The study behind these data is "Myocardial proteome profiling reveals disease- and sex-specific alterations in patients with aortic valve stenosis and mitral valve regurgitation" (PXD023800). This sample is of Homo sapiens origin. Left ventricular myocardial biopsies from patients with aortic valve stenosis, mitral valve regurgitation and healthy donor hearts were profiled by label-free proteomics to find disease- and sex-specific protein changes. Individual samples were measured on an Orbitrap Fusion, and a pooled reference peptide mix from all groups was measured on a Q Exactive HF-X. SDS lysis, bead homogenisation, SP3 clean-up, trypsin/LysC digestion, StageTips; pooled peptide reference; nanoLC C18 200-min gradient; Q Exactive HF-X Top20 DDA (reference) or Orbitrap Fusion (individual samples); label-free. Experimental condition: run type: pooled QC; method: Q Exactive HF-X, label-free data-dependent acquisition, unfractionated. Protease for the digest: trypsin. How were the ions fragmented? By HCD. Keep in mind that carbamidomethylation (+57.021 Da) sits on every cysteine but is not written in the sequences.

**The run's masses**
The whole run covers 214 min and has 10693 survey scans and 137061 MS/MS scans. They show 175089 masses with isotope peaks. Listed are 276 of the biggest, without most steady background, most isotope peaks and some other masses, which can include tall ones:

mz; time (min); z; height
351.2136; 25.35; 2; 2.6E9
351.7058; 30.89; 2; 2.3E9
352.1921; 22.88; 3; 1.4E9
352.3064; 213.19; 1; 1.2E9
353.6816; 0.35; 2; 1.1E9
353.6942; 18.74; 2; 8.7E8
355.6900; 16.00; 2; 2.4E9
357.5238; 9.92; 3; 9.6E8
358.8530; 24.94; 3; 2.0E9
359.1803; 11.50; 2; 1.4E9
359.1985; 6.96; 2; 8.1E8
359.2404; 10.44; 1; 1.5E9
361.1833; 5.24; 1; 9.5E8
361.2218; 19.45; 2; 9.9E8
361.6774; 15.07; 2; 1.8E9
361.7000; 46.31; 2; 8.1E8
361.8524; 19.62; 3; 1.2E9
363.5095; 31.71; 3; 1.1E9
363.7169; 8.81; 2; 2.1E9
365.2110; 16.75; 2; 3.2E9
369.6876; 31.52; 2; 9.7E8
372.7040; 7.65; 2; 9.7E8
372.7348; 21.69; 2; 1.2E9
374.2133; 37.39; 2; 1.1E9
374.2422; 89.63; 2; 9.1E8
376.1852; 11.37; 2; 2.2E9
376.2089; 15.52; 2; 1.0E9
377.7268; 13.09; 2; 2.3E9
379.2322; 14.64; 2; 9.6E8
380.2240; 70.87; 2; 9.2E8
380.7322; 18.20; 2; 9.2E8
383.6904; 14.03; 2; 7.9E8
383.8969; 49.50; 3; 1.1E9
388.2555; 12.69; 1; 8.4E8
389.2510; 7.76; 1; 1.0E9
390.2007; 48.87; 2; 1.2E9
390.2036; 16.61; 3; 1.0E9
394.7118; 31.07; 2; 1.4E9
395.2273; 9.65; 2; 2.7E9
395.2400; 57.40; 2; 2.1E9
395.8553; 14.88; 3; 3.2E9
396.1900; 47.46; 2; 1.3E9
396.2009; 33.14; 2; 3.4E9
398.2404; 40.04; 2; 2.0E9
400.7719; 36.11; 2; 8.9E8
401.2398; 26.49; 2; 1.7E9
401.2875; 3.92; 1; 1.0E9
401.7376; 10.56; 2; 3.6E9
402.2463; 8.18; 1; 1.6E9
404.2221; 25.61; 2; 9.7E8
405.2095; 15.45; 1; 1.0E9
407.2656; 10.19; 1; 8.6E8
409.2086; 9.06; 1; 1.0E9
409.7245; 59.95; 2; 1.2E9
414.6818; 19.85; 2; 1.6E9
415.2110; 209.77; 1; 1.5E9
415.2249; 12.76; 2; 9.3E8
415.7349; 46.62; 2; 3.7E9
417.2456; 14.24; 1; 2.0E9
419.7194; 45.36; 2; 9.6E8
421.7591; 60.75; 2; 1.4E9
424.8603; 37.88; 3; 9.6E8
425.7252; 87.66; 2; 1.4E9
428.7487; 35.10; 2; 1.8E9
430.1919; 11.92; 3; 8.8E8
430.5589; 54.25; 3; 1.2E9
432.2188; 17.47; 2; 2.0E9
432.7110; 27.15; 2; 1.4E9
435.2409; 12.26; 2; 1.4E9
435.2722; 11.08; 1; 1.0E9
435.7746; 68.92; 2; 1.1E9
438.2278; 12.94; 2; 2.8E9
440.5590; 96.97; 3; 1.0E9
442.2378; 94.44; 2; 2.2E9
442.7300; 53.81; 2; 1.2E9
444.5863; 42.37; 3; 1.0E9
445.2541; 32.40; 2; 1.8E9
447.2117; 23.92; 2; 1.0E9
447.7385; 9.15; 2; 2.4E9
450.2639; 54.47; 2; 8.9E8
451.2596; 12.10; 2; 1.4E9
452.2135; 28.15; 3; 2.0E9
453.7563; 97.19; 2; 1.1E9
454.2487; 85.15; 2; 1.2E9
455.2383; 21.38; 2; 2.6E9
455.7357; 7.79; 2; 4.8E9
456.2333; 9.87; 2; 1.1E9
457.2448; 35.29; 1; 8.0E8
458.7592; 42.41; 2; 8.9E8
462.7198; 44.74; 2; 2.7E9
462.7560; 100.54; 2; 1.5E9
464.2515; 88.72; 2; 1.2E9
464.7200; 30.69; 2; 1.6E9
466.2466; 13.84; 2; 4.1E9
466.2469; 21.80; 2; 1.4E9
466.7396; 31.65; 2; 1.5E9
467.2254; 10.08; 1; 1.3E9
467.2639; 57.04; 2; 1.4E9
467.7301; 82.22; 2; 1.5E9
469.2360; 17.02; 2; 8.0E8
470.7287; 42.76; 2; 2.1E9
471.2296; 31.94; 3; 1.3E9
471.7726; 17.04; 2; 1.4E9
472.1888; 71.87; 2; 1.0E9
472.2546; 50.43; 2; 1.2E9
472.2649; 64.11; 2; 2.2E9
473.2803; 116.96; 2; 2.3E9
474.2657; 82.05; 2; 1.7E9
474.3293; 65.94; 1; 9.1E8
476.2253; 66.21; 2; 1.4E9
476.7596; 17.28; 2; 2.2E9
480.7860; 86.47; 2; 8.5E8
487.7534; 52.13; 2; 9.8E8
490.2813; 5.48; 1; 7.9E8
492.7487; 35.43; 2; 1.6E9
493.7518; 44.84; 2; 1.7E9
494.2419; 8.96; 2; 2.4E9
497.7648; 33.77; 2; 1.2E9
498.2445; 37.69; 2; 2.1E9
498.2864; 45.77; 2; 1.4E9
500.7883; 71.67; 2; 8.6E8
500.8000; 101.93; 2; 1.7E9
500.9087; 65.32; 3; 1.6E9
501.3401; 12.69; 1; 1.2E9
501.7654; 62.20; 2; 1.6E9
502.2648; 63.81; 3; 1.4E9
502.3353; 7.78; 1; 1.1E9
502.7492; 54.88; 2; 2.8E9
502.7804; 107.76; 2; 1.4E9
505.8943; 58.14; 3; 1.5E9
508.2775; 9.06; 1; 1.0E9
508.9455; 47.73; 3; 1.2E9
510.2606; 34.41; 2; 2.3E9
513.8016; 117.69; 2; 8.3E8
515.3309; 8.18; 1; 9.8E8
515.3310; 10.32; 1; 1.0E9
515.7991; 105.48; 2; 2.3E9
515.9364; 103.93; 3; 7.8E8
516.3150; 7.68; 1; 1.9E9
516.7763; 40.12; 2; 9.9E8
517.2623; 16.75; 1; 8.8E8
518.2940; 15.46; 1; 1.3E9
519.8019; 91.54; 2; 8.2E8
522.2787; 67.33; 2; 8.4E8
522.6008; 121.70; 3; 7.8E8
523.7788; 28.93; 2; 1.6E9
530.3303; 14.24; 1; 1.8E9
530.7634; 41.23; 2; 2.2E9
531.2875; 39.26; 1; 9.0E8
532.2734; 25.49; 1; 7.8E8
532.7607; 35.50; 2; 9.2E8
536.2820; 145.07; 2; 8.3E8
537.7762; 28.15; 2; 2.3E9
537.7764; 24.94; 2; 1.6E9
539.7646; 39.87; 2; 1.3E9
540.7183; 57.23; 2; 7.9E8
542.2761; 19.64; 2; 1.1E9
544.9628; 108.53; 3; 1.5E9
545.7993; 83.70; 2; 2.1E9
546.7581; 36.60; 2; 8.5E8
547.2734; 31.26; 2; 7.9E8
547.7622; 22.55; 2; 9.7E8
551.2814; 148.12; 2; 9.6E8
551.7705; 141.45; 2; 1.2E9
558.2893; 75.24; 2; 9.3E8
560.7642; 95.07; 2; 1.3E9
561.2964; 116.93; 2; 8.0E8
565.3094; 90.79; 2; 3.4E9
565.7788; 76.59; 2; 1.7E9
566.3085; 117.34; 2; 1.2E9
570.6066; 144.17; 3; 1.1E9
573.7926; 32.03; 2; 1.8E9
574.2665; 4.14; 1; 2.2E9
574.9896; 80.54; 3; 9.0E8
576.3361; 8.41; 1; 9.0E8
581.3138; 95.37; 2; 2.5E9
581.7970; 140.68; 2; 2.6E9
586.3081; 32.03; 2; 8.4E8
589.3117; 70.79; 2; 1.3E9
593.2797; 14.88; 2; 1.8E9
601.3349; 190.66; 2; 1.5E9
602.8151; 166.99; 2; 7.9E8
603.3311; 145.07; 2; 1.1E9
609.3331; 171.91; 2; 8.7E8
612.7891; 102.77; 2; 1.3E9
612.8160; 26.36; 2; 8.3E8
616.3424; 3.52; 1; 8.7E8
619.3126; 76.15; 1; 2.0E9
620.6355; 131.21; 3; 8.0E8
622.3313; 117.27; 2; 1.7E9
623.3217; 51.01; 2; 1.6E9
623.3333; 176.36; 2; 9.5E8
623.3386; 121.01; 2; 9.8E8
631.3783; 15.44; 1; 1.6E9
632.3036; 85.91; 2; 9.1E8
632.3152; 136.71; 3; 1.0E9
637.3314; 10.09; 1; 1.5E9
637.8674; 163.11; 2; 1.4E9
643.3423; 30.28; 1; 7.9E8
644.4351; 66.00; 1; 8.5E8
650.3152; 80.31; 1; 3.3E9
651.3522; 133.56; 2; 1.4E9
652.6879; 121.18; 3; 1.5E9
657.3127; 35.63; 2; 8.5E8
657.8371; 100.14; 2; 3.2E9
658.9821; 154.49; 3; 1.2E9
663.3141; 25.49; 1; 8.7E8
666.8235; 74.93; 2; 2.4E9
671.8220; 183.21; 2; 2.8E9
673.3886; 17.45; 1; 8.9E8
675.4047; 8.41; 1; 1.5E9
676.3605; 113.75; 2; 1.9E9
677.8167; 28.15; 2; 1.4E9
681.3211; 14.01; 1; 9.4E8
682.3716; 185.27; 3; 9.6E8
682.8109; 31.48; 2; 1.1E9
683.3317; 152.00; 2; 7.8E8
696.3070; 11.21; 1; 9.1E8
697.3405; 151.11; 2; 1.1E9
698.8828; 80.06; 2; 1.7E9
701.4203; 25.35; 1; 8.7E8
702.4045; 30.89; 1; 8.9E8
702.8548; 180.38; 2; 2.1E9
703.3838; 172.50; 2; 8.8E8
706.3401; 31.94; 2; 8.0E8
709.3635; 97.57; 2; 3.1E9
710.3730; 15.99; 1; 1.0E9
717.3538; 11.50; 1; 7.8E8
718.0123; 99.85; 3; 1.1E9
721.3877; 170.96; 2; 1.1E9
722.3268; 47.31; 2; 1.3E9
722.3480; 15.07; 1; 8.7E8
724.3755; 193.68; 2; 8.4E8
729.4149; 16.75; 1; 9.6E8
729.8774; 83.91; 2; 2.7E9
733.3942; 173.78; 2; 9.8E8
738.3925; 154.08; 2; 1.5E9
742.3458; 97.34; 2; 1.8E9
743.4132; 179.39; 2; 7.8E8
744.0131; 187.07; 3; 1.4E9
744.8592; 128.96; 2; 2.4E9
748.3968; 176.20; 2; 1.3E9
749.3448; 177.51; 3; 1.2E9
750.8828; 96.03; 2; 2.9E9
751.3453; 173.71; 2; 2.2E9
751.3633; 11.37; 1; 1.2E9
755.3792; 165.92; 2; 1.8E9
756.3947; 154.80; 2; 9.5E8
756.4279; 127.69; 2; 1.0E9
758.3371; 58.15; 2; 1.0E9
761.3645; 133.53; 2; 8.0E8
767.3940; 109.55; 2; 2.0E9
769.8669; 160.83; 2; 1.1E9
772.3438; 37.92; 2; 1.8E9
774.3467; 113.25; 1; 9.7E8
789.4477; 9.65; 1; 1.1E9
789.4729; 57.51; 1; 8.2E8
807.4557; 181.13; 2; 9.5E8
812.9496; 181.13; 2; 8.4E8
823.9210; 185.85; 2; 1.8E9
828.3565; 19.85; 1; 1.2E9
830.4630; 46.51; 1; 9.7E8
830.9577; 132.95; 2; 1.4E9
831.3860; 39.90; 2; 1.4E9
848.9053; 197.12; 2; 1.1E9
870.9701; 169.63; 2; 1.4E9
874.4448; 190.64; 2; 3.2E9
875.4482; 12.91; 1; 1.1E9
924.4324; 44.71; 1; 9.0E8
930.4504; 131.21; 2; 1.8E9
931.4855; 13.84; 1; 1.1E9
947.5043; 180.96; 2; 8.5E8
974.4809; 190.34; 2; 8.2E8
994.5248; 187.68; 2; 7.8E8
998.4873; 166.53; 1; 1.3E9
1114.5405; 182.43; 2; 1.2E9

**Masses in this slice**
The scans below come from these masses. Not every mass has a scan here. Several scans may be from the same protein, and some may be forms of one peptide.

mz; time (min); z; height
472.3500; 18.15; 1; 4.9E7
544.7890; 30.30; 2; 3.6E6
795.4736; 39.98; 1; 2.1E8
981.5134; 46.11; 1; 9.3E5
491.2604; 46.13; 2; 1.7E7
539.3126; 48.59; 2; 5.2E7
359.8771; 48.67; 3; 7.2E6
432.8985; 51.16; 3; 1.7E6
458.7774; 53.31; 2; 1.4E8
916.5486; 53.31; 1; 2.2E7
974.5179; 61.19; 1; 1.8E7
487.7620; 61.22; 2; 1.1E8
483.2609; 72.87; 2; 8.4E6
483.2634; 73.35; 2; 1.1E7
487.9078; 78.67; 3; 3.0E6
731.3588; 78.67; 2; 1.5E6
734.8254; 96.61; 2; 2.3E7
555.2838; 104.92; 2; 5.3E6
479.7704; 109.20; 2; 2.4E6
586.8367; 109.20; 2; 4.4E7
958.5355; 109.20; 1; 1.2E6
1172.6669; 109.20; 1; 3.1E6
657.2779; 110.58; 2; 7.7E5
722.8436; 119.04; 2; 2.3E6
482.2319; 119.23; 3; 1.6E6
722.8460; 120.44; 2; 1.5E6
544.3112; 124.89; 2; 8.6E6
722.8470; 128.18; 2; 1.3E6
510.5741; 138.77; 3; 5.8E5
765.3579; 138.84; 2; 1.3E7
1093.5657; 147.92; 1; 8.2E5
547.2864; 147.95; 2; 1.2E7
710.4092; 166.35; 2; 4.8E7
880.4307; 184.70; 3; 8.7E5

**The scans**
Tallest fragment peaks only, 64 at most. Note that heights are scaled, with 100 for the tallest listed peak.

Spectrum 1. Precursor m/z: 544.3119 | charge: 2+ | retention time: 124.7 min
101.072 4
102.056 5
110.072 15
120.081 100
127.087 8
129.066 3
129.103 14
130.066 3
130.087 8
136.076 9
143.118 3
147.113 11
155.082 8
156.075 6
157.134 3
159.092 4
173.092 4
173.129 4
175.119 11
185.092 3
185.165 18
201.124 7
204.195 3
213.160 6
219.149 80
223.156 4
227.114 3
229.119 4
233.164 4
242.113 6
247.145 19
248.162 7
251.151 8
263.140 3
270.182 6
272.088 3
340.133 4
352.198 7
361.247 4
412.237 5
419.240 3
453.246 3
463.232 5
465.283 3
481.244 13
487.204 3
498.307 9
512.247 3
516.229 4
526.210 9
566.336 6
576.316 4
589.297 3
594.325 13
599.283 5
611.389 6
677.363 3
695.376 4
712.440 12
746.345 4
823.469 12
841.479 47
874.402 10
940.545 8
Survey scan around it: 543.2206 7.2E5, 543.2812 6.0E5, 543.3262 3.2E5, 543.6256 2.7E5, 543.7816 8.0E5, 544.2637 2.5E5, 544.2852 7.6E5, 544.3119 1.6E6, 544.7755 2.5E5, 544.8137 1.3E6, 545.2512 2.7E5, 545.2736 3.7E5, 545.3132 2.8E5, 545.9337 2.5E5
What each peak is: 147.113 is y1 +K, 248.162 is y2 +T, 361.247 is y3 +I, 498.307 is y4 +H, 611.389 is y5 +L, 712.440 is y6 +T, 841.479 is y7 +E, 940.545 is y8 +V, 247.145 is b2 +FV, 129.103 is y1-H2O, 130.087 is y1-NH3, 823.469 is y7-H2O, 412.237 is y7-H2O(2+), 219.149 is a2, 201.124 is VE-CO internal, 223.156 is LH-CO internal, 229.119 is VE internal, 251.151 is LH internal, 352.198 is TLH internal, 465.283 is TLHI internal, 481.244 is ETLH internal, 102.056 is Imm-E, 110.072 is Imm-H, 120.081 is Imm-F
Suggested sequence: FVETLHITK
Probability: 0.99
Source protein: Titin (TTN, Q8WZ42)

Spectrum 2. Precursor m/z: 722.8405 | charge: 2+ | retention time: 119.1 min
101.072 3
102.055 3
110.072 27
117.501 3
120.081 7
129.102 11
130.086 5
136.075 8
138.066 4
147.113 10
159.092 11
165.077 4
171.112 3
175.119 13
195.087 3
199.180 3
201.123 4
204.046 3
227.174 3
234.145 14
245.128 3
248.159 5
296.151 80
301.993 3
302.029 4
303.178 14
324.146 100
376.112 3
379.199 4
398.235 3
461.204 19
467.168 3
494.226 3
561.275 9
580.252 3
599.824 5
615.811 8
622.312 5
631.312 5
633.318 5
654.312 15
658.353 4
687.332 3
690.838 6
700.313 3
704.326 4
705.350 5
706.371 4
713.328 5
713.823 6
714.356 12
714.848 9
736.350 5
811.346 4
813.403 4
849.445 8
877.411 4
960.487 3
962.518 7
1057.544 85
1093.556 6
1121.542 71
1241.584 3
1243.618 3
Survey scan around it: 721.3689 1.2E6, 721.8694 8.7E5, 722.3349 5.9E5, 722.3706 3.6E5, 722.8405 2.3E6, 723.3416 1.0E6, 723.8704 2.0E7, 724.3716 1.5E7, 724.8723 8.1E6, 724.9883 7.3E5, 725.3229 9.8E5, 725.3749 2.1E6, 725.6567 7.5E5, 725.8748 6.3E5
What each peak is: 147.113 is y1 +K, 248.159 is y2 +T, 379.199 is y3 +M, 494.226 is y4 +D, 736.350 is y6 +IE, 962.518 is y8 +LL, 129.102 is y1-H2O, 130.086 is y1-NH3, 690.838 is precursor-CH4SO(2+), 101.072 is Imm-Q, 102.055 is Imm-E, 110.072 is Imm-H
Suggested sequence: (pyro)-QSHM(ox)LLIEDMTK
Probability: 0.85
Next best: other (0.15)
Source protein: Titin (TTN, Q8WZ42)

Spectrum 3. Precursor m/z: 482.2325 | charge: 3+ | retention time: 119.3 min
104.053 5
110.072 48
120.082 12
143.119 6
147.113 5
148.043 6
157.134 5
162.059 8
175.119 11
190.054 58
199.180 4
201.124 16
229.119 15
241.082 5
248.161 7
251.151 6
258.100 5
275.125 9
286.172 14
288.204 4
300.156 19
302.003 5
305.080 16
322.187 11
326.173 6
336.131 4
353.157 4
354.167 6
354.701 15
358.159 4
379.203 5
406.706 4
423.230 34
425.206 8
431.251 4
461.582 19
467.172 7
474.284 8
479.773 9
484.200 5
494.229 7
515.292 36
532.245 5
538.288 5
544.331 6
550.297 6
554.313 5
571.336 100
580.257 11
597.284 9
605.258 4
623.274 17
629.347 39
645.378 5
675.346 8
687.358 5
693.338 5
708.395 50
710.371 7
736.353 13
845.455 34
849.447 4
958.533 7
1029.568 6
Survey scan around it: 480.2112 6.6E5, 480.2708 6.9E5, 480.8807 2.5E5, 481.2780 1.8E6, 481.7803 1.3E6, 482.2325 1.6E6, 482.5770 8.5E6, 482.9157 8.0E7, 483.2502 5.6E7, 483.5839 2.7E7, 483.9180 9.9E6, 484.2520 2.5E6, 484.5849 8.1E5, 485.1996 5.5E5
Same neutral mass as scan 2, at another charge and at about the same time. The peaks in common include that scan's y1, y2, y3, y4 and y6.
What each peak is: 147.113 is y1 +K, 248.161 is y2 +T, 379.203 is y3 +M, 494.229 is y4 +D, 623.274 is y5 +E, 736.353 is y6 +I, 849.447 is y7 +L, 336.131 is b3 +(pyro)-QSH, 605.258 is y5-H2O, 104.053 is Imm-M, 110.072 is Imm-H
Suggested sequence: (pyro)-QSHM(ox)LLIEDMTK
Probability: 0.90
Source protein: Titin (TTN, Q8WZ42)

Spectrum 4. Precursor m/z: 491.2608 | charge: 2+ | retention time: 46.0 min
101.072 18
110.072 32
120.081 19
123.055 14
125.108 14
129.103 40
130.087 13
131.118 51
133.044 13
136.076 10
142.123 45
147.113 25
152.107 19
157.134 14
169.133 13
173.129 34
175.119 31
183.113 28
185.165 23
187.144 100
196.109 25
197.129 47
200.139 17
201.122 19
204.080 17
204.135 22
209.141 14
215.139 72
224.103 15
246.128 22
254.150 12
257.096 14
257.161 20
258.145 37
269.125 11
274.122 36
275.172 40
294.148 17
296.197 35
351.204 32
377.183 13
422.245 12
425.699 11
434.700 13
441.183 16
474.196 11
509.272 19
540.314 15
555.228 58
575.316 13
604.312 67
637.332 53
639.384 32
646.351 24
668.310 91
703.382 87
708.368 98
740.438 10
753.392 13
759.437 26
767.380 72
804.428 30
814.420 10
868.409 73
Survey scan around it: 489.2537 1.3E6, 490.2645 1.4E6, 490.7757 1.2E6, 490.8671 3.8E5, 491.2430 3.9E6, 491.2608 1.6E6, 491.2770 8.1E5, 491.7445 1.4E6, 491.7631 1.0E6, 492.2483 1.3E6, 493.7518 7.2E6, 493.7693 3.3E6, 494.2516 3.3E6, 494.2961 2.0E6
What each peak is: 147.113 is y1 +K, 294.148 is y2 +M(ox), 441.183 is y3 +M(ox), 555.228 is y4 +N, 668.310 is y5 +L, 767.380 is y6 +V, 215.139 is b2 +LT, 129.103 is y1-H2O, 130.087 is y1-NH3, 377.183 is y3-CH4SO, 604.312 is y5-CH4SO, 703.382 is y6-CH4SO, 804.428 is y7-CH4SO, 197.129 is b2-H2O, 296.197 is b3-H2O, 187.144 is a2
Suggested sequence: LTVLNM(ox)M(ox)K
Probability: 0.99
Source protein: Titin (TTN, Q8WZ42)

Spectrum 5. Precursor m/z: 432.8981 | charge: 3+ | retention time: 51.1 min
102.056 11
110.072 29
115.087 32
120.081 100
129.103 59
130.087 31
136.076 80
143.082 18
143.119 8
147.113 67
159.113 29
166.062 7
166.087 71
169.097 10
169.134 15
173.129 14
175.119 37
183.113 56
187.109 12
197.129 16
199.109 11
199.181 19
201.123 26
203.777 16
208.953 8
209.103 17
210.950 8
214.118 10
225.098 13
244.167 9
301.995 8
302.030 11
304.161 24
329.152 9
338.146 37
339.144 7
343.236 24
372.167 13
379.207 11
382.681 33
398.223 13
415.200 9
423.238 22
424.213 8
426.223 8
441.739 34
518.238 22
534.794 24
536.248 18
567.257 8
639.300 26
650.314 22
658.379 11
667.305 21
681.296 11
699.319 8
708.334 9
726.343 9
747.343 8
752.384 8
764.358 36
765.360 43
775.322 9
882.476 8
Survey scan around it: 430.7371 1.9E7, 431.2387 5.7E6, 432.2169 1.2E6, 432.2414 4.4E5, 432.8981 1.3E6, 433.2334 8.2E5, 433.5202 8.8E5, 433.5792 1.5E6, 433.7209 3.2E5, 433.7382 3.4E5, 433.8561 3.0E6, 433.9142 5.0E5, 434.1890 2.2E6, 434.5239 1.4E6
What each peak is: 147.113 is y1 +K, 343.236 is y3 +PV, 658.379 is y6 +DTV, 398.223 is y7(2+) +H, 882.476 is y8 +S, 441.739 is y8(2+), 534.794 is y10(2+) +SV, 129.103 is y1-H2O, 130.087 is y1-NH3, 102.056 is a1, 201.123 is a2, 110.072 is Imm-H
Suggested sequence: EVSVSHDTVPVK
Probability: 0.99
Source protein: Titin (TTN, Q8WZ42)

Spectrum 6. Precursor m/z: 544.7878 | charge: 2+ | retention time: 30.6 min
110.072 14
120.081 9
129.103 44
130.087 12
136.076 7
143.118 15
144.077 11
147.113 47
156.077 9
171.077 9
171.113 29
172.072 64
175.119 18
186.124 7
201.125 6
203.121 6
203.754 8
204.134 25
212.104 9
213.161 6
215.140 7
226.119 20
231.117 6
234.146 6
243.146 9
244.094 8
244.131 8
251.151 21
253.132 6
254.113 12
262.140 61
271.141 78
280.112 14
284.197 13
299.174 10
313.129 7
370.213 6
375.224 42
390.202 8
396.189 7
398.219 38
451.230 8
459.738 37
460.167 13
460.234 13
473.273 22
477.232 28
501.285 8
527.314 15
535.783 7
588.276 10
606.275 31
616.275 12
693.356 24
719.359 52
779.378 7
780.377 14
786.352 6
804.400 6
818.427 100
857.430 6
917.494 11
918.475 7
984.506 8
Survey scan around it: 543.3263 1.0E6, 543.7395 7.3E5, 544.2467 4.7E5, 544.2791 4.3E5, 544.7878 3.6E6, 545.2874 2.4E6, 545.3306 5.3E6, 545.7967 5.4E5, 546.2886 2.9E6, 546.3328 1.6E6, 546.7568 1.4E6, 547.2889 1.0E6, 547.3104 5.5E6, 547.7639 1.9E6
What each peak is: 147.113 is y1 +K, 390.202 is y3 +NE, 477.232 is y4 +S, 606.275 is y5 +E, 719.359 is y6 +L, 818.427 is y7 +V, 917.494 is y8 +V, 172.072 is b2 +NG, 271.141 is b3 +V, 370.213 is b4 +V, 129.103 is y1-H2O, 130.087 is y1-NH3, 253.132 is b3-H2O, 254.113 is b3-NH3, 144.077 is a2, 243.146 is a3, 535.783 is precursor-H2O(2+), 213.161 is VL internal, 244.094 is NE internal, 460.167 is ESNE internal
Suggested sequence: NGVVLESNEK
Probability: 0.90
Source protein: Titin (TTN, Q8WZ42)

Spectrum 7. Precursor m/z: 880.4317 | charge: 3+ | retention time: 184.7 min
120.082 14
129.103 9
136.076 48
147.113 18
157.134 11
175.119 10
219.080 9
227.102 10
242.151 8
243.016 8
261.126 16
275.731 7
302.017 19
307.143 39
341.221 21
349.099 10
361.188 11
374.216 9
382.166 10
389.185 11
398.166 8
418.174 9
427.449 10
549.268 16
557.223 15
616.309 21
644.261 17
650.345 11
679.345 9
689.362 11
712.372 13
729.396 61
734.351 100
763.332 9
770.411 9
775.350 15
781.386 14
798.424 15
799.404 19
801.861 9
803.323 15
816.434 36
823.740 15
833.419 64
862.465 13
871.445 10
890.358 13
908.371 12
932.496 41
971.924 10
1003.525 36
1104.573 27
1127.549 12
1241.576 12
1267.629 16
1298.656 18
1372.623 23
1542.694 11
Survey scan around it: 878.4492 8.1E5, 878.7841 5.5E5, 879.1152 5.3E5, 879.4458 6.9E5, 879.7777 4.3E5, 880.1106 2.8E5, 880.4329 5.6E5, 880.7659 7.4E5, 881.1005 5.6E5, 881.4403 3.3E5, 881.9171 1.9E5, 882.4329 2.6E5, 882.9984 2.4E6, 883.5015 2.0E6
What each peak is: 147.113 is y1 +K, 307.143 is y2 +C, 549.268 is y4 +LE, 734.351 is y6 +GQ, 833.419 is y7 +V, 932.496 is y8 +V, 1003.525 is y9 +A, 1104.573 is y10 +T, 1267.629 is y11 +Y, 261.126 is b2 +LM(ox), 374.216 is b3 +L, 616.309 is b5 +QN, 729.396 is b6 +I, 816.434 is b7 +S, 1372.623 is b13, 129.103 is y1-H2O, 418.174 is y3-H2O, 712.372 is b6-NH3, 798.424 is b7-H2O, 799.404 is b7-NH3, 242.151 is LQ internal, 389.185 is M(ox)LQ internal, 557.223 is PSDAGE internal, 136.076 is Imm-Y
Suggested sequence: LM(ox)LQNISPSDAGEYTAVVGQLECK
Probability: 0.99
Source protein: Titin (TTN, Q8WZ42)

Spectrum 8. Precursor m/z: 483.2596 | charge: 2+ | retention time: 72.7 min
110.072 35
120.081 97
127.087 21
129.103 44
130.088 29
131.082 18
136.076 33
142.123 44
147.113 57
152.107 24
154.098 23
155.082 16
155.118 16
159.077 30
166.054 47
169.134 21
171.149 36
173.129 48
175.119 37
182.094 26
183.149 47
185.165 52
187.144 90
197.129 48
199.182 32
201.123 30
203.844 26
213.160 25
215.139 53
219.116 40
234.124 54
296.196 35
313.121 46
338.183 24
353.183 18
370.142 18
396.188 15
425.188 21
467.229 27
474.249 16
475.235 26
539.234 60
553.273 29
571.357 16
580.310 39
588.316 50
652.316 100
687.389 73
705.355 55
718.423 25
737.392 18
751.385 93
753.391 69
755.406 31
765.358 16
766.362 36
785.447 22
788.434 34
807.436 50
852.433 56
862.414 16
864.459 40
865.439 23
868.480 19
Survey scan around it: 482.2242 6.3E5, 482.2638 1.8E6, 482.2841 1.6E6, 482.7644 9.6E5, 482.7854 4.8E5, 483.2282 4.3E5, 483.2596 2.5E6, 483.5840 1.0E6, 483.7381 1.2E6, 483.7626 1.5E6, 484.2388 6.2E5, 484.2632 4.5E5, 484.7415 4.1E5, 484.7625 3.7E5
Against scan 4, the neutral mass is about 16.00 Da lighter. Recurring here: scan 4's b2 and y1. Moved by the same mass: that scan's y3 to 425.188, y4 to 539.234, y5 to 652.316, y6 to 751.385.
What each peak is: 147.113 is y1 +K, 425.188 is y3 +MM(ox), 539.234 is y4 +N, 652.316 is y5 +L, 751.385 is y6 +V, 852.433 is y7 +T, 215.139 is b2 +LT, 129.103 is y1-H2O, 130.088 is y1-NH3, 475.235 is y4-CH4SO, 588.316 is y5-CH4SO, 687.389 is y6-CH4SO, 788.434 is y7-CH4SO, 197.129 is b2-H2O, 296.196 is b3-H2O, 187.144 is a2
Suggested sequence: LTVLNMM(ox)K
Probability: 0.55
Next best: LTVLNM(ox)MK (0.35)
Source protein: Titin (TTN, Q8WZ42)

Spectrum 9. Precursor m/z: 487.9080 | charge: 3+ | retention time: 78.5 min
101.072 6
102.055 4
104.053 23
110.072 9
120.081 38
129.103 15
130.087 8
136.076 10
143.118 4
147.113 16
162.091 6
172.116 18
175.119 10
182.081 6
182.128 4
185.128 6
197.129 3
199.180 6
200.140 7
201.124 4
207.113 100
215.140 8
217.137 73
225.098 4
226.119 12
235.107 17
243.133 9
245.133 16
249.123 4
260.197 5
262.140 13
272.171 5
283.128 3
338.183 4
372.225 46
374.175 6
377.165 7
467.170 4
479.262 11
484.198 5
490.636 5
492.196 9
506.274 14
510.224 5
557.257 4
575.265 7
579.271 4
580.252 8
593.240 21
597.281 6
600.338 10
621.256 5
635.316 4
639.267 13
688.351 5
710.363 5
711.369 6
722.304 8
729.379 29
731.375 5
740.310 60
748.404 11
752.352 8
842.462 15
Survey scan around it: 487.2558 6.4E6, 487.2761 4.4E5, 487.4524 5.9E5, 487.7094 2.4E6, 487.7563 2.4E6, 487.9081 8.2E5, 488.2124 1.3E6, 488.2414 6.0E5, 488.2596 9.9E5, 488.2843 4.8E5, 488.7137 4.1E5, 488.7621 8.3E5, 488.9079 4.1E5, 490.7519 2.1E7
What each peak is: 147.113 is y1 +K, 510.224 is y4 +DM(ox)T, 639.267 is y5 +E, 752.352 is y6 +I, 484.198 is b4, 597.281 is b5 +L, 710.363 is b6 +L, 129.103 is y1-H2O, 130.087 is y1-NH3, 575.265 is y5-CH4SO, 621.256 is y5-H2O, 688.351 is y6-CH4SO, 467.170 is b4-NH3, 579.271 is b5-H2O, 580.252 is b5-NH3, 101.072 is a1, 102.055 is Imm-E, 104.053 is Imm-M, 110.072 is Imm-H
Suggested sequence: QSHMLLIEDM(ox)TK
Probability: 0.99
Source protein: Titin (TTN, Q8WZ42)
Probably co-isolated: MLEIDPQK (2+, m/z 487.26): 245.133 is b2, 372.225 is y3, 374.175 is b3, 600.338 is y5, 729.379 is y6, 842.462 is y7

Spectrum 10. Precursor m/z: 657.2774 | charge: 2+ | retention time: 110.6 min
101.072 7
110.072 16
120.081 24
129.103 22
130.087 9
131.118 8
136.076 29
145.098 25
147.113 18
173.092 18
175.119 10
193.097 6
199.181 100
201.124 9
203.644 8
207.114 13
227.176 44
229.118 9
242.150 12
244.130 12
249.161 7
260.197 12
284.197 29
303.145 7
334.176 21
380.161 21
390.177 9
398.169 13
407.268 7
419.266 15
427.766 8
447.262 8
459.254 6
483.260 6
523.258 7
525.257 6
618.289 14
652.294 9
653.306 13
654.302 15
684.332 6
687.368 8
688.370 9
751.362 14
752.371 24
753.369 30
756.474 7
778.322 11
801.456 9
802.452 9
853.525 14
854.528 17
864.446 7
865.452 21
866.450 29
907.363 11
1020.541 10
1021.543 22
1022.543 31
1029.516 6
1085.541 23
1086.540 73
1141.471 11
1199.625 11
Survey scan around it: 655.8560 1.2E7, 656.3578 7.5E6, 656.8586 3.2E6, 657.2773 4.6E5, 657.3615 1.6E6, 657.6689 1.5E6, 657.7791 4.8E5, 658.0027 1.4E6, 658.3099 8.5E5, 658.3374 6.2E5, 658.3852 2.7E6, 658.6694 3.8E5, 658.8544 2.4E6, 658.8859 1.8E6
What each peak is: 303.145 is y2 +HF, 390.177 is y3 +S, 618.289 is y5 +EV, 778.322 is y6 +C, 907.363 is y7 +E, 1141.471 is y9 +SF, 173.092 is b2 +TA, 145.098 is a2, 110.072 is Imm-H, 120.081 is Imm-F
Suggested sequence: TASFECEVSHF
Probability: 0.90
Source protein: Titin (TTN, Q8WZ42)

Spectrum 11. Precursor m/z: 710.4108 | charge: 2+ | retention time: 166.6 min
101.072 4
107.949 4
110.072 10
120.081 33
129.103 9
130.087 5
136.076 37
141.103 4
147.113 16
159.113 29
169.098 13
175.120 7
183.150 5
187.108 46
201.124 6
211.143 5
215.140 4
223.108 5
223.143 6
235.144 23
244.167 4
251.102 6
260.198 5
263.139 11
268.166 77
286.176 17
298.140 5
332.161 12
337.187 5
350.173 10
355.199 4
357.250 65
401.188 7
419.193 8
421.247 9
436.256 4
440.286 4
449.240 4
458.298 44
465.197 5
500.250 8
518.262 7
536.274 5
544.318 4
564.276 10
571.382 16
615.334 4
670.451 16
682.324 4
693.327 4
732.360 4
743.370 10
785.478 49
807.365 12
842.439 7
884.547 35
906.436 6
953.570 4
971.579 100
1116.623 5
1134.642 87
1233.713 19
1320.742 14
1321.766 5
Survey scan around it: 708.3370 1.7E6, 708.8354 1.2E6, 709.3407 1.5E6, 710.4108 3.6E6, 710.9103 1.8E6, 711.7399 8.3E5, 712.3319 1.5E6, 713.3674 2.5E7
What each peak is: 147.113 is y1 +K, 260.198 is y2 +L, 357.250 is y3 +P, 458.298 is y4 +T, 571.382 is y5 +I, 670.451 is y6 +V, 785.478 is y7 +D, 884.547 is y8 +V, 971.579 is y9 +S, 1134.642 is y10 +Y, 1233.713 is y11 +V, 1320.742 is y12 +S, 187.108 is b2 +VS, 286.176 is b3 +V, 449.240 is b4 +Y, 536.274 is b5 +S, 129.103 is y1-H2O, 130.087 is y1-NH3, 440.286 is y4-H2O, 953.570 is y9-H2O, 1116.623 is y10-H2O, 169.098 is b2-H2O, 268.166 is b3-H2O, 518.262 is b5-H2O, 732.360 is b7-H2O, 159.113 is a2, 421.247 is a4, 183.150 is PL-CO internal, 211.143 is PL internal, 215.140 is IT internal, 223.108 is YS-CO internal, 235.144 is VY-CO internal, 251.102 is YS internal, 263.139 is VY internal, 332.161 is SVY-H2O internal, 350.173 is SVY internal, 465.197 is YSVD internal, 136.076 is Imm-Y
Suggested sequence: VSVYSVDVITPLK
Probability: 0.99
Source protein: Titin (TTN, Q8WZ42)

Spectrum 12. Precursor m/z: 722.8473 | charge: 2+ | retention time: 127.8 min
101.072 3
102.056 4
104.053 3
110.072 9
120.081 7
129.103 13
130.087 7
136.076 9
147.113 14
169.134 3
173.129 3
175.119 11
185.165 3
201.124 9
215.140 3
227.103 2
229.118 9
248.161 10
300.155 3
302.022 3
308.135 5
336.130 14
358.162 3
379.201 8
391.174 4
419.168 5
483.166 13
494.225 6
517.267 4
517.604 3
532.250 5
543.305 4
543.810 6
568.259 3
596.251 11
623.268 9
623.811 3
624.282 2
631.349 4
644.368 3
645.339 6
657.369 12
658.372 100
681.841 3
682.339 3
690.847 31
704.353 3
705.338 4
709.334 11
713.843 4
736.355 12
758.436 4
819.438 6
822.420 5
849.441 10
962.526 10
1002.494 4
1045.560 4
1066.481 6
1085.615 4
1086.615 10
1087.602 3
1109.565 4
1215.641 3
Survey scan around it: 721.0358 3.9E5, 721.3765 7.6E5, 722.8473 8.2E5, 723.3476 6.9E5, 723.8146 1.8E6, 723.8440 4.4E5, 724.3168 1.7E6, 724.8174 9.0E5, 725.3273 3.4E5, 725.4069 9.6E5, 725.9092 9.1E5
The same neutral mass as scan 3, at another charge, but 9 min later. The peaks in common include scan 3's b3, y1, y2, y3, y4, y5, y6 and y7.
What each peak is: 147.113 is y1 +K, 248.161 is y2 +T, 379.201 is y3 +M, 494.225 is y4 +D, 623.268 is y5 +E, 736.355 is y6 +I, 849.441 is y7 +L, 962.526 is y8 +L, 1109.565 is y9 +M(ox), 623.811 is y10(2+) +H, 336.130 is b3 +(pyro)-QSH, 483.166 is b4 +M(ox), 596.251 is b5 +L, 709.334 is b6 +L, 822.420 is b7 +I, 1066.481 is b9 +ED, 129.103 is y1-H2O, 130.087 is y1-NH3, 1045.560 is y9-CH4SO, 419.168 is b4-CH4SO, 532.250 is b5-CH4SO, 645.339 is b6-CH4SO, 1002.494 is b9-CH4SO, 308.135 is a3, 568.259 is a5, 690.847 is precursor-CH4SO(2+), 713.843 is precursor-H2O(2+), 358.162 is IED internal, 101.072 is Imm-Q, 102.056 is Imm-E, 104.053 is Imm-M, 110.072 is Imm-H
Suggested sequence: (pyro)-QSHM(ox)LLIEDMTK
Probability: 0.99
Source protein: Titin (TTN, Q8WZ42)

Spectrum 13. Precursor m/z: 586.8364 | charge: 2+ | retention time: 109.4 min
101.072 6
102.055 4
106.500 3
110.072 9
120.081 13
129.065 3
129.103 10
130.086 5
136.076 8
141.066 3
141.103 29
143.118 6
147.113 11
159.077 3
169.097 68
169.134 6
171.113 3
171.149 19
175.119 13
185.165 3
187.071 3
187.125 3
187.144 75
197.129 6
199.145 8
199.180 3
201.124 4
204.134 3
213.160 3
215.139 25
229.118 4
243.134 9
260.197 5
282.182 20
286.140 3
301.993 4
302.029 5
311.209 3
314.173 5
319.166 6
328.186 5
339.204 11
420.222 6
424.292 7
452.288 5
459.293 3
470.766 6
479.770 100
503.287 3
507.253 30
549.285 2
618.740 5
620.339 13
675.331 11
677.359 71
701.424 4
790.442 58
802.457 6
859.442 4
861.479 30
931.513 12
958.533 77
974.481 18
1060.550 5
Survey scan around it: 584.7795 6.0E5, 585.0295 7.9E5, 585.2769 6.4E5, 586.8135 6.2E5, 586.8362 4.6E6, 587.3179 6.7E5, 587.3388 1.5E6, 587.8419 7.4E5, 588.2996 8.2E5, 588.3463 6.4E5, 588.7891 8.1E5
What each peak is: 175.119 is y1 +R, 420.222 is y4 +TSG, 507.253 is y5 +S, 620.339 is y6 +L, 677.359 is y7 +G, 790.442 is y8 +L, 861.479 is y9 +A, 958.533 is y10 +P, 479.770 is y10(2+), 215.139 is b2 +TI, 470.766 is y10-H2O(2+), 197.129 is b2-H2O, 187.144 is a2, 141.103 is PA-CO internal, 143.118 is LG-CO internal, 169.097 is PA internal, 171.113 is LG internal, 201.124 is LS internal, 282.182 is IPA internal, 339.204 is PALG internal, 452.288 is PALGL internal
Suggested sequence: TIPALGLSTSGR
Probability: 0.99
Source protein: Titin (TTN, Q8WZ42)

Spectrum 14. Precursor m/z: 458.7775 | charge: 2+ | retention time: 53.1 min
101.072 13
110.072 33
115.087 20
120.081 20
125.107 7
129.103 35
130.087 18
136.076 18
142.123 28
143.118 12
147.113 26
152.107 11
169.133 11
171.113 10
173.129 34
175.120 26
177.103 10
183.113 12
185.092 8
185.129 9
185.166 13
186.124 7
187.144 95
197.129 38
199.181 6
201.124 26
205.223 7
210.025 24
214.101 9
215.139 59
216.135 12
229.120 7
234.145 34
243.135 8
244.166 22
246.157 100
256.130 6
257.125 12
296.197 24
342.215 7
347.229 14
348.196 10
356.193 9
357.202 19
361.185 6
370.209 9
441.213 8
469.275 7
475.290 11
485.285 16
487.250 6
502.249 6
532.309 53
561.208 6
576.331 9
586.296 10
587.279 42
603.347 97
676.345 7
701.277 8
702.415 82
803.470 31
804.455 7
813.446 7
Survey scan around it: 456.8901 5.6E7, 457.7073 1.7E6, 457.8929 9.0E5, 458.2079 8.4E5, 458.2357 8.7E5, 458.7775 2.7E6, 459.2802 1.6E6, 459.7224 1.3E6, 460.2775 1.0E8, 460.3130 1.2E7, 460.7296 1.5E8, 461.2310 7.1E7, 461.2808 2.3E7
What each peak is: 147.113 is y1 +K, 234.145 is y2 +S, 347.229 is y3 +I, 475.290 is y5 +GA, 532.309 is y6 +G, 603.347 is y7 +A, 702.415 is y8 +V, 803.470 is y9 +T, 215.139 is b2 +LT, 129.103 is y1-H2O, 130.087 is y1-NH3, 216.135 is y2-H2O, 197.129 is b2-H2O, 296.197 is b3-H2O, 187.144 is a2, 143.118 is VA-CO internal, 171.113 is VA internal, 173.129 is TV-CO internal, 183.113 is TV-H2O internal, 185.129 is AI internal, 201.124 is TV internal, 257.125 is AGGA internal
Suggested sequence: LTVAGGAISK
Probability: 0.99
Source protein: Titin (TTN, Q8WZ42)

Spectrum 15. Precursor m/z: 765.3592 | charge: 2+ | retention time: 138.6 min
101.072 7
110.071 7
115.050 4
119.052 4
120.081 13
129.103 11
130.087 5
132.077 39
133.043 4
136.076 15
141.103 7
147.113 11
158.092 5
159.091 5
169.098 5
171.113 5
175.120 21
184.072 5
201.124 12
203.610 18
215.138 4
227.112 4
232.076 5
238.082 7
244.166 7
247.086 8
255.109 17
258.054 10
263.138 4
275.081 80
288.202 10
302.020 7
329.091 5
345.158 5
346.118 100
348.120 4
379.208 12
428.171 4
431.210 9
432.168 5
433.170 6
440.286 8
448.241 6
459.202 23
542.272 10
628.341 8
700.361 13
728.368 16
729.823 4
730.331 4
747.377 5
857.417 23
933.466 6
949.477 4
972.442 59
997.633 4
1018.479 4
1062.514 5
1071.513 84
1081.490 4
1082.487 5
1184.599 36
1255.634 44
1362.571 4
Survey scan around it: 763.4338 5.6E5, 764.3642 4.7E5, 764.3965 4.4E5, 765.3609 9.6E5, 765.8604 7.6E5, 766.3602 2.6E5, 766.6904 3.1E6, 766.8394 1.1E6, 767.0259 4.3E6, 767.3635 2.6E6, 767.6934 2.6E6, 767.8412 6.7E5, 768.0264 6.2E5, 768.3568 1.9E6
What each peak is: 175.120 is y1 +R, 379.208 is y3 +GF, 542.272 is y4 +Y, 728.368 is y6 +SV, 857.417 is y7 +E, 972.442 is y8 +D, 1071.513 is y9 +V, 1184.599 is y10 +I, 1255.634 is y11 +A, 275.081 is b2 +NC, 346.118 is b3 +A, 459.202 is b4 +I, 158.092 is y1-NH3, 258.054 is b2-NH3, 329.091 is b3-NH3, 247.086 is a2, 431.210 is a4, 232.076 is CA internal, 263.138 is VY internal, 345.158 is CAI internal, 120.081 is Imm-F, 133.043 is Imm-C(cam), 136.076 is Imm-Y
Suggested sequence: NCAIVDESVYGFR
Probability: 0.99
Source protein: Titin (TTN, Q8WZ42)

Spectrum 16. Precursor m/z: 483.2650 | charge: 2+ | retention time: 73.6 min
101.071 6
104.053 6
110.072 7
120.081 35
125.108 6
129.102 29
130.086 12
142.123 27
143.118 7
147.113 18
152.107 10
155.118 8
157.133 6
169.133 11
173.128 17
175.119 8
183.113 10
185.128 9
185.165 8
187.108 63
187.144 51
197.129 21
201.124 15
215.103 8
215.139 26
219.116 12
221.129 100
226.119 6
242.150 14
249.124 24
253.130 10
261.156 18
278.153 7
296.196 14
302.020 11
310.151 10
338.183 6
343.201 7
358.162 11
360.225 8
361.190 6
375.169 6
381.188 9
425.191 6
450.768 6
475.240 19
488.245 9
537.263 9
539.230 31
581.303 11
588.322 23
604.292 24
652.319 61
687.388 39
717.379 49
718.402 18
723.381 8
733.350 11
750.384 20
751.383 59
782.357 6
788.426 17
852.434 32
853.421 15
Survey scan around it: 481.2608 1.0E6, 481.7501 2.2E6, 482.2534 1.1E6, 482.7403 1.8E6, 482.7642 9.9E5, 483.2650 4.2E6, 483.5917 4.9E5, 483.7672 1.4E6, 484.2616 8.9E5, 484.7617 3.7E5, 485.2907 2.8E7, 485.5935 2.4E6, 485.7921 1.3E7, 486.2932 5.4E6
Compared with scan 4, this peptide measures about 15.99 Da lighter. Recurring here: scan 4's b2 and y1. Shifted by that mass: that scan's y2 to 278.153, y3 to 425.191, y4 to 539.230, y5 to 652.319, y6 to 751.383.
What each peak is: 147.113 is y1 +K, 278.153 is y2 +M, 425.191 is y3 +M(ox), 539.230 is y4 +N, 652.319 is y5 +L, 751.383 is y6 +V, 852.434 is y7 +T, 215.139 is b2 +LT, 129.102 is y1-H2O, 130.086 is y1-NH3, 361.190 is y3-CH4SO, 687.388 is y6-CH4SO, 197.129 is b2-H2O, 296.196 is b3-H2O, 187.144 is a2, 375.169 is LNM(ox) internal, 104.053 is Imm-M
Suggested sequence: LTVLNM(ox)MK
Probability: 0.85
Next best: LTVLNMM(ox)K (0.05)
Source protein: Titin (TTN, Q8WZ42)

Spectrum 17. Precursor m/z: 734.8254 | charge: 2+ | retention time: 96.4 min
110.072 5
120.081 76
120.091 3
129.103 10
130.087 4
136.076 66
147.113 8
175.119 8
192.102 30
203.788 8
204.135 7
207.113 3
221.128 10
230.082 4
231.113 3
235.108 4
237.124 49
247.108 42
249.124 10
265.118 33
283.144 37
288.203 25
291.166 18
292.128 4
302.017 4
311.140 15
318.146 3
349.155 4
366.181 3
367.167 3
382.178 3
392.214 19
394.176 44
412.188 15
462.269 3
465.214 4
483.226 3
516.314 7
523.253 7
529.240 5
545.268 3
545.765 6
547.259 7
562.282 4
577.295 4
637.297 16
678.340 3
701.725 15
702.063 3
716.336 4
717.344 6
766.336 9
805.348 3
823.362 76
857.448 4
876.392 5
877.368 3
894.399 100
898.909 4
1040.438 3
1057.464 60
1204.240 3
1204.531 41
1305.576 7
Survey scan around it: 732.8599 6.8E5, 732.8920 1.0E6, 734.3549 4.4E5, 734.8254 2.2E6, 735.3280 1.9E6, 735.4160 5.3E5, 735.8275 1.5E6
What each peak is: 147.113 is y1 +K, 204.135 is y2 +G, 291.166 is y3 +S, 392.214 is y4 +T, 523.253 is y5 +M, 637.297 is y6 +N, 766.336 is y7 +E, 823.362 is y8 +G, 894.399 is y9 +A, 1057.464 is y10 +Y, 529.240 is y10(2+), 1204.531 is y11 +F, 1305.576 is y12 +T, 265.118 is b2 +YT, 412.188 is b3 +F, 129.103 is y1-H2O, 130.087 is y1-NH3, 805.348 is y8-H2O, 876.392 is y9-H2O, 877.368 is y9-NH3, 1040.438 is y10-NH3, 247.108 is b2-H2O, 394.176 is b3-H2O, 237.124 is a2, 207.113 is YA-CO internal, 221.128 is TF-CO internal, 231.113 is TF-H2O internal, 235.108 is YA internal, 249.124 is TF internal, 283.144 is FY-CO internal, 292.128 is YAG internal, 311.140 is FY internal, 382.178 is FYA internal, 483.226 is TFYA internal, 120.081 is Imm-F, 136.076 is Imm-Y
Suggested sequence: YTFYAGENMTSGK
Probability: 0.99
Source protein: Titin (TTN, Q8WZ42)

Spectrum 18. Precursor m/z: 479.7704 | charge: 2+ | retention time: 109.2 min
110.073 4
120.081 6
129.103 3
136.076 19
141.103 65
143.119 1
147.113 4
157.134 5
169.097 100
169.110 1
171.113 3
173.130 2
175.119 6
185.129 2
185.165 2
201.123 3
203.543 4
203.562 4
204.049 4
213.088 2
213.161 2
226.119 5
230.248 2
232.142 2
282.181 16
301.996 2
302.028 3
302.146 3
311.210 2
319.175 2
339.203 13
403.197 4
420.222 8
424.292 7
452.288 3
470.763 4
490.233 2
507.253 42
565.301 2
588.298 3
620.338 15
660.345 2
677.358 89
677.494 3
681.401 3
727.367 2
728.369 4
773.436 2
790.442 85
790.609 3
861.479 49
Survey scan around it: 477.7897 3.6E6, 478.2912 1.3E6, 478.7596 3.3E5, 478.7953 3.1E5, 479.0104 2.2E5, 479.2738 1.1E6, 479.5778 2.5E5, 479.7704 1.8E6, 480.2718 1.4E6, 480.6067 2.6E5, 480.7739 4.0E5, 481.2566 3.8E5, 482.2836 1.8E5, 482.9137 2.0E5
Against scan 13, the neutral mass is about 214.13 Da lighter. The two peak together, so the shorter may have broken off the longer in the ion source. The peaks in common include scan 13's y1, y4, y5, y6, y7, y8 and y9.
What each peak is: 175.119 is y1 +R, 232.142 is y2 +G, 319.175 is y3 +S, 420.222 is y4 +T, 507.253 is y5 +S, 620.338 is y6 +L, 677.358 is y7 +G, 790.442 is y8 +L, 861.479 is y9 +A, 169.097 is b2 +PA, 282.181 is b3 +L, 339.203 is b4 +G, 452.288 is b5 +L, 302.146 is y3-NH3, 403.197 is y4-NH3, 141.103 is a2, 311.210 is a4, 424.292 is a5, 470.763 is precursor-H2O(2+), 143.119 is LG-CO internal, 157.134 is AL-CO internal, 171.113 is LG internal, 173.130 is LS-CO internal, 185.129 is AL internal, 201.123 is LS internal
Suggested sequence: PALGLSTSGR
Probability: 0.99
Source protein: Titin (TTN, Q8WZ42)

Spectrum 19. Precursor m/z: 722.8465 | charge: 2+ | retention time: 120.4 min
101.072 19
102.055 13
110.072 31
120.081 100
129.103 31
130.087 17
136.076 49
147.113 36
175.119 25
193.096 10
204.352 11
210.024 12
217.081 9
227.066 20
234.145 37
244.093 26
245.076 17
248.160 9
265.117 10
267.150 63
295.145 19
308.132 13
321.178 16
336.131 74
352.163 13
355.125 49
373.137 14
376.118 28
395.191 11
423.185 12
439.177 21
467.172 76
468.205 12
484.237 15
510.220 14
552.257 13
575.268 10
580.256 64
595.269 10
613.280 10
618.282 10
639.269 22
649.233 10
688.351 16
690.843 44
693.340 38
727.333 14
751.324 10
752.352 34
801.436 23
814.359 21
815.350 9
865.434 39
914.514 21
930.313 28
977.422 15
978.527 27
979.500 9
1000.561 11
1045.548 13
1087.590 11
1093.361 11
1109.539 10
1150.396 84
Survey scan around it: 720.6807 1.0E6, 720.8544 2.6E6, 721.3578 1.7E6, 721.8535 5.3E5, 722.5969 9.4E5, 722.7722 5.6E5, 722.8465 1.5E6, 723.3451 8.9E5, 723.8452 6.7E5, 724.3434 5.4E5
The same precursor as scan 12, but 7 min earlier. A modification may sit on another residue here, which would move the fragments between the two sites. The peaks in common include scan 12's b3, y1 and y2.
What each peak is: 147.113 is y1 +K, 248.160 is y2 +T, 395.191 is y3 +M(ox), 510.220 is y4 +D, 639.269 is y5 +E, 752.352 is y6 +I, 865.434 is y7 +L, 978.527 is y8 +L, 336.131 is b3 +(pyro)-QSH, 467.172 is b4 +M, 580.256 is b5 +L, 693.340 is b6 +L, 129.103 is y1-H2O, 130.087 is y1-NH3, 575.268 is y5-CH4SO, 688.351 is y6-CH4SO, 801.436 is y7-CH4SO, 914.514 is y8-CH4SO, 308.132 is a3, 439.177 is a4, 552.257 is a5, 690.843 is precursor-CH4SO(2+), 101.072 is Imm-Q, 102.055 is Imm-E, 110.072 is Imm-H
Suggested sequence: (pyro)-QSHMLLIEDM(ox)TK
Probability: 0.99
Source protein: Titin (TTN, Q8WZ42)

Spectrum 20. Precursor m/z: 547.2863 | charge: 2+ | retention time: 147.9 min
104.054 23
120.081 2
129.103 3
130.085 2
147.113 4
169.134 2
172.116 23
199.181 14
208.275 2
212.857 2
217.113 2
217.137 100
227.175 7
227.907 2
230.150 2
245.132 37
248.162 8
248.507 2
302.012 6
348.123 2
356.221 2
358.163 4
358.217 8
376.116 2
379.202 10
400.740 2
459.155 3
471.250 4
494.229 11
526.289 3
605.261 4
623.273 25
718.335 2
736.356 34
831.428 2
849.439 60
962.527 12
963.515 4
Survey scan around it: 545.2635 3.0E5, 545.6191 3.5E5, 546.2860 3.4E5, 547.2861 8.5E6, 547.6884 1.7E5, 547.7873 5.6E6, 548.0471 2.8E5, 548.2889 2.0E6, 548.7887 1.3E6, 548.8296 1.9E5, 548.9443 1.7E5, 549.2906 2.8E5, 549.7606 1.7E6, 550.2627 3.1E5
Compared with scan 2, the neutral mass is about 351.11 Da lighter. The peaks in common include scan 2's y1, y2, y3, y4, y6 and y8.
What each peak is: 147.113 is y1 +K, 248.162 is y2 +T, 379.202 is y3 +M, 494.229 is y4 +D, 623.273 is y5 +E, 736.356 is y6 +I, 849.439 is y7 +L, 962.527 is y8 +L, 245.132 is b2 +ML, 358.217 is b3 +L, 129.103 is y1-H2O, 130.085 is y1-NH3, 230.150 is y2-H2O, 605.261 is y5-H2O, 831.428 is y7-H2O, 217.137 is a2, 199.181 is LL-CO internal, 227.175 is LL internal, 348.123 is DMT internal, 356.221 is LIE internal, 358.163 is IED internal, 376.116 is EDM internal, 471.250 is LIED internal, 104.054 is Imm-M
Suggested sequence: MLLIEDMTK
Probability: 0.99
Source protein: Titin (TTN, Q8WZ42)

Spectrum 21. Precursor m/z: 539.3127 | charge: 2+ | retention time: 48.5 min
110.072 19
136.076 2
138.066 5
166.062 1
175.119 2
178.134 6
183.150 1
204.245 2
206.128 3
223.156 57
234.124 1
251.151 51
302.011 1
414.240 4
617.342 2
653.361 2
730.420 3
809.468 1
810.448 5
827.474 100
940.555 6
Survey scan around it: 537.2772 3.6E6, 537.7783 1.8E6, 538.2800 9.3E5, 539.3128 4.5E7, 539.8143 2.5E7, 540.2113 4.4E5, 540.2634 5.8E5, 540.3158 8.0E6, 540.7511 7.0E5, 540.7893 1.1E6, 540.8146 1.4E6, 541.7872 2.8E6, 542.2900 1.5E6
What each peak is: 175.119 is y1 +R, 617.342 is y5, 730.420 is y6 +L, 827.474 is y7 +P, 414.240 is y7(2+), 940.555 is y8 +L, 251.151 is b2 +HL, 809.468 is y7-H2O, 810.448 is y7-NH3, 223.156 is a2, 653.361 is PLTNNI internal, 110.072 is Imm-H
Suggested sequence: HLPLTNNIR
Probability: 0.99
Source protein: Titin (TTN, Q8WZ42)

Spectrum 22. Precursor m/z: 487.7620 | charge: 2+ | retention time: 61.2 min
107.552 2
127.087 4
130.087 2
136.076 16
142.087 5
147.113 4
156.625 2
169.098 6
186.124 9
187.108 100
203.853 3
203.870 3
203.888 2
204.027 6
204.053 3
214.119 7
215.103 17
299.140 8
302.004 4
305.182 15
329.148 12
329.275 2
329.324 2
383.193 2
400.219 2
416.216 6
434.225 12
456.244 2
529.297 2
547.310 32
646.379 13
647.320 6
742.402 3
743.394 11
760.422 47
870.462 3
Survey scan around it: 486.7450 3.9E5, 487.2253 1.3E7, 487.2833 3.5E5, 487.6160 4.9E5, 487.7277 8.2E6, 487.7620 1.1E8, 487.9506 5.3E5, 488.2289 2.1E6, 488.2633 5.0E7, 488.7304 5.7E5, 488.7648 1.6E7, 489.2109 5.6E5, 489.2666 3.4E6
What each peak is: 147.113 is y1 +K, 305.182 is y3 +GT, 434.225 is y4 +E, 547.310 is y5 +I, 646.379 is y6 +V, 760.422 is y7 +N, 215.103 is b2 +DV, 329.148 is b3 +N, 130.087 is y1-NH3, 416.216 is y4-H2O, 529.297 is y5-H2O, 743.394 is y7-NH3, 187.108 is a2, 186.124 is VN-CO internal, 214.119 is VN internal, 456.244 is NVIE internal
Suggested sequence: DVNVIEGTK
Probability: 0.99
Source protein: Titin (TTN, Q8WZ42)

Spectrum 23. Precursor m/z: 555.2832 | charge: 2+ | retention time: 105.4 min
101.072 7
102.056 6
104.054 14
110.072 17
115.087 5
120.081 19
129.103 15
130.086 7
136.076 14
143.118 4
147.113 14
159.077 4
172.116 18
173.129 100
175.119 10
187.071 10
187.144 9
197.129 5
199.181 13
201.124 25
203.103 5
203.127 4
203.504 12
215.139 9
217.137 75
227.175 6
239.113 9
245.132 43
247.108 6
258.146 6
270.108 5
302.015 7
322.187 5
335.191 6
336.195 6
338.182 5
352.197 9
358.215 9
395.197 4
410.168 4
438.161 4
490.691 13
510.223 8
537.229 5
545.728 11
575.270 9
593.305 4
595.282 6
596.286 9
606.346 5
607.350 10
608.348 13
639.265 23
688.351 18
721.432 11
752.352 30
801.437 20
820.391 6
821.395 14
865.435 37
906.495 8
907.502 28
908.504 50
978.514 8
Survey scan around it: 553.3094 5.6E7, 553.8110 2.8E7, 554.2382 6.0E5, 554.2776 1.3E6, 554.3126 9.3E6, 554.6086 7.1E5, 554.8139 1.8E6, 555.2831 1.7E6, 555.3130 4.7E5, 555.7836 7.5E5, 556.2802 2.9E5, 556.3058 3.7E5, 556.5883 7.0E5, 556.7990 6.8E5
Relative to scan 20, this peptide measures about 15.99 Da heavier. Shared peaks include scan 20's b2, b3 and y1. Shifted by that mass: that scan's y3 to 395.197, y4 to 510.223, y5 to 639.265, y6 to 752.352, y7 to 865.435.
What each peak is: 147.113 is y1 +K, 395.197 is y3 +M(ox)T, 510.223 is y4 +D, 639.265 is y5 +E, 752.352 is y6 +I, 865.435 is y7 +L, 978.514 is y8 +L, 245.132 is b2 +ML, 358.215 is b3 +L, 129.103 is y1-H2O, 130.086 is y1-NH3, 575.270 is y5-CH4SO, 688.351 is y6-CH4SO, 801.437 is y7-CH4SO, 217.137 is a2, 102.056 is Imm-E, 104.054 is Imm-M
Suggested sequence: MLLIEDM(ox)TK
Probability: 0.99
Source protein: Titin (TTN, Q8WZ42)

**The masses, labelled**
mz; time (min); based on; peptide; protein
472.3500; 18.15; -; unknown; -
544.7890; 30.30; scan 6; NGVVLESNEK; TTN
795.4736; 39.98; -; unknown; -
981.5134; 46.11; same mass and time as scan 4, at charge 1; LTVLNM(ox)M(ox)K; TTN
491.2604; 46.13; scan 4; LTVLNM(ox)M(ox)K; TTN
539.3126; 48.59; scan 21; HLPLTNNIR; TTN
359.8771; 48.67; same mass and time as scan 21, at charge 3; HLPLTNNIR; TTN
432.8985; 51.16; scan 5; EVSVSHDTVPVK; TTN
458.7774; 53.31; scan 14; LTVAGGAISK; TTN
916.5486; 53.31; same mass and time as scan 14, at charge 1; LTVAGGAISK; TTN
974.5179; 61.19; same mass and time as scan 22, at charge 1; DVNVIEGTK; TTN
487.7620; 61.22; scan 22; DVNVIEGTK; TTN
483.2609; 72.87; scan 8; LTVLNMM(ox)K (site uncertain); TTN
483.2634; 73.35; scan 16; LTVLNM(ox)MK (site uncertain); TTN
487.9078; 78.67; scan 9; QSHMLLIEDM(ox)TK; TTN
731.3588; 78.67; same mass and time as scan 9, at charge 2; QSHMLLIEDM(ox)TK; TTN
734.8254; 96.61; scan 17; YTFYAGENMTSGK; TTN
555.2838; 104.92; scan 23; MLLIEDM(ox)TK; TTN
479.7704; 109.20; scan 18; PALGLSTSGR; TTN
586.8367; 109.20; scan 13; TIPALGLSTSGR; TTN
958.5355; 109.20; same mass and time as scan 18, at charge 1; PALGLSTSGR; TTN
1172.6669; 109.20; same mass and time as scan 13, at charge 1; TIPALGLSTSGR; TTN
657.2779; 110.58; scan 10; TASFECEVSHF; TTN
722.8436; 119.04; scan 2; (pyro)-QSHM(ox)LLIEDMTK; TTN
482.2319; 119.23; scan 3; (pyro)-QSHM(ox)LLIEDMTK; TTN
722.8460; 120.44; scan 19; (pyro)-QSHMLLIEDM(ox)TK; TTN
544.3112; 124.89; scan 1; FVETLHITK; TTN
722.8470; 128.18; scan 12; (pyro)-QSHM(ox)LLIEDMTK; TTN
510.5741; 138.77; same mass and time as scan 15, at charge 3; NCAIVDESVYGFR; TTN
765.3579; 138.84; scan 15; NCAIVDESVYGFR; TTN
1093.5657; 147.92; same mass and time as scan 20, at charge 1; MLLIEDMTK; TTN
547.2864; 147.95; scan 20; MLLIEDMTK; TTN
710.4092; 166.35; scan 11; VSVYSVDVITPLK; TTN
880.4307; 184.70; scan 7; LM(ox)LQNISPSDAGEYTAVVGQLECK; TTN

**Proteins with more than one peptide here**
- Scans 1, 2, 3, 4, 5, 6, 7, 8, 9, 10, 11, 12, 13, 14, 15, 16, 17, 18, 19, 20, 21, 22 and 23: 16 peptides of Titin (TTN, Q8WZ42). These scans cover residues 2408-2419, 2428-2461, 2589-2596, 2602-2624, 2658-2666, 2743-2752, 2768-2780, 2815-2826, 2851-2874, 2878-2886 and 2898-2908 of its 34350 residues.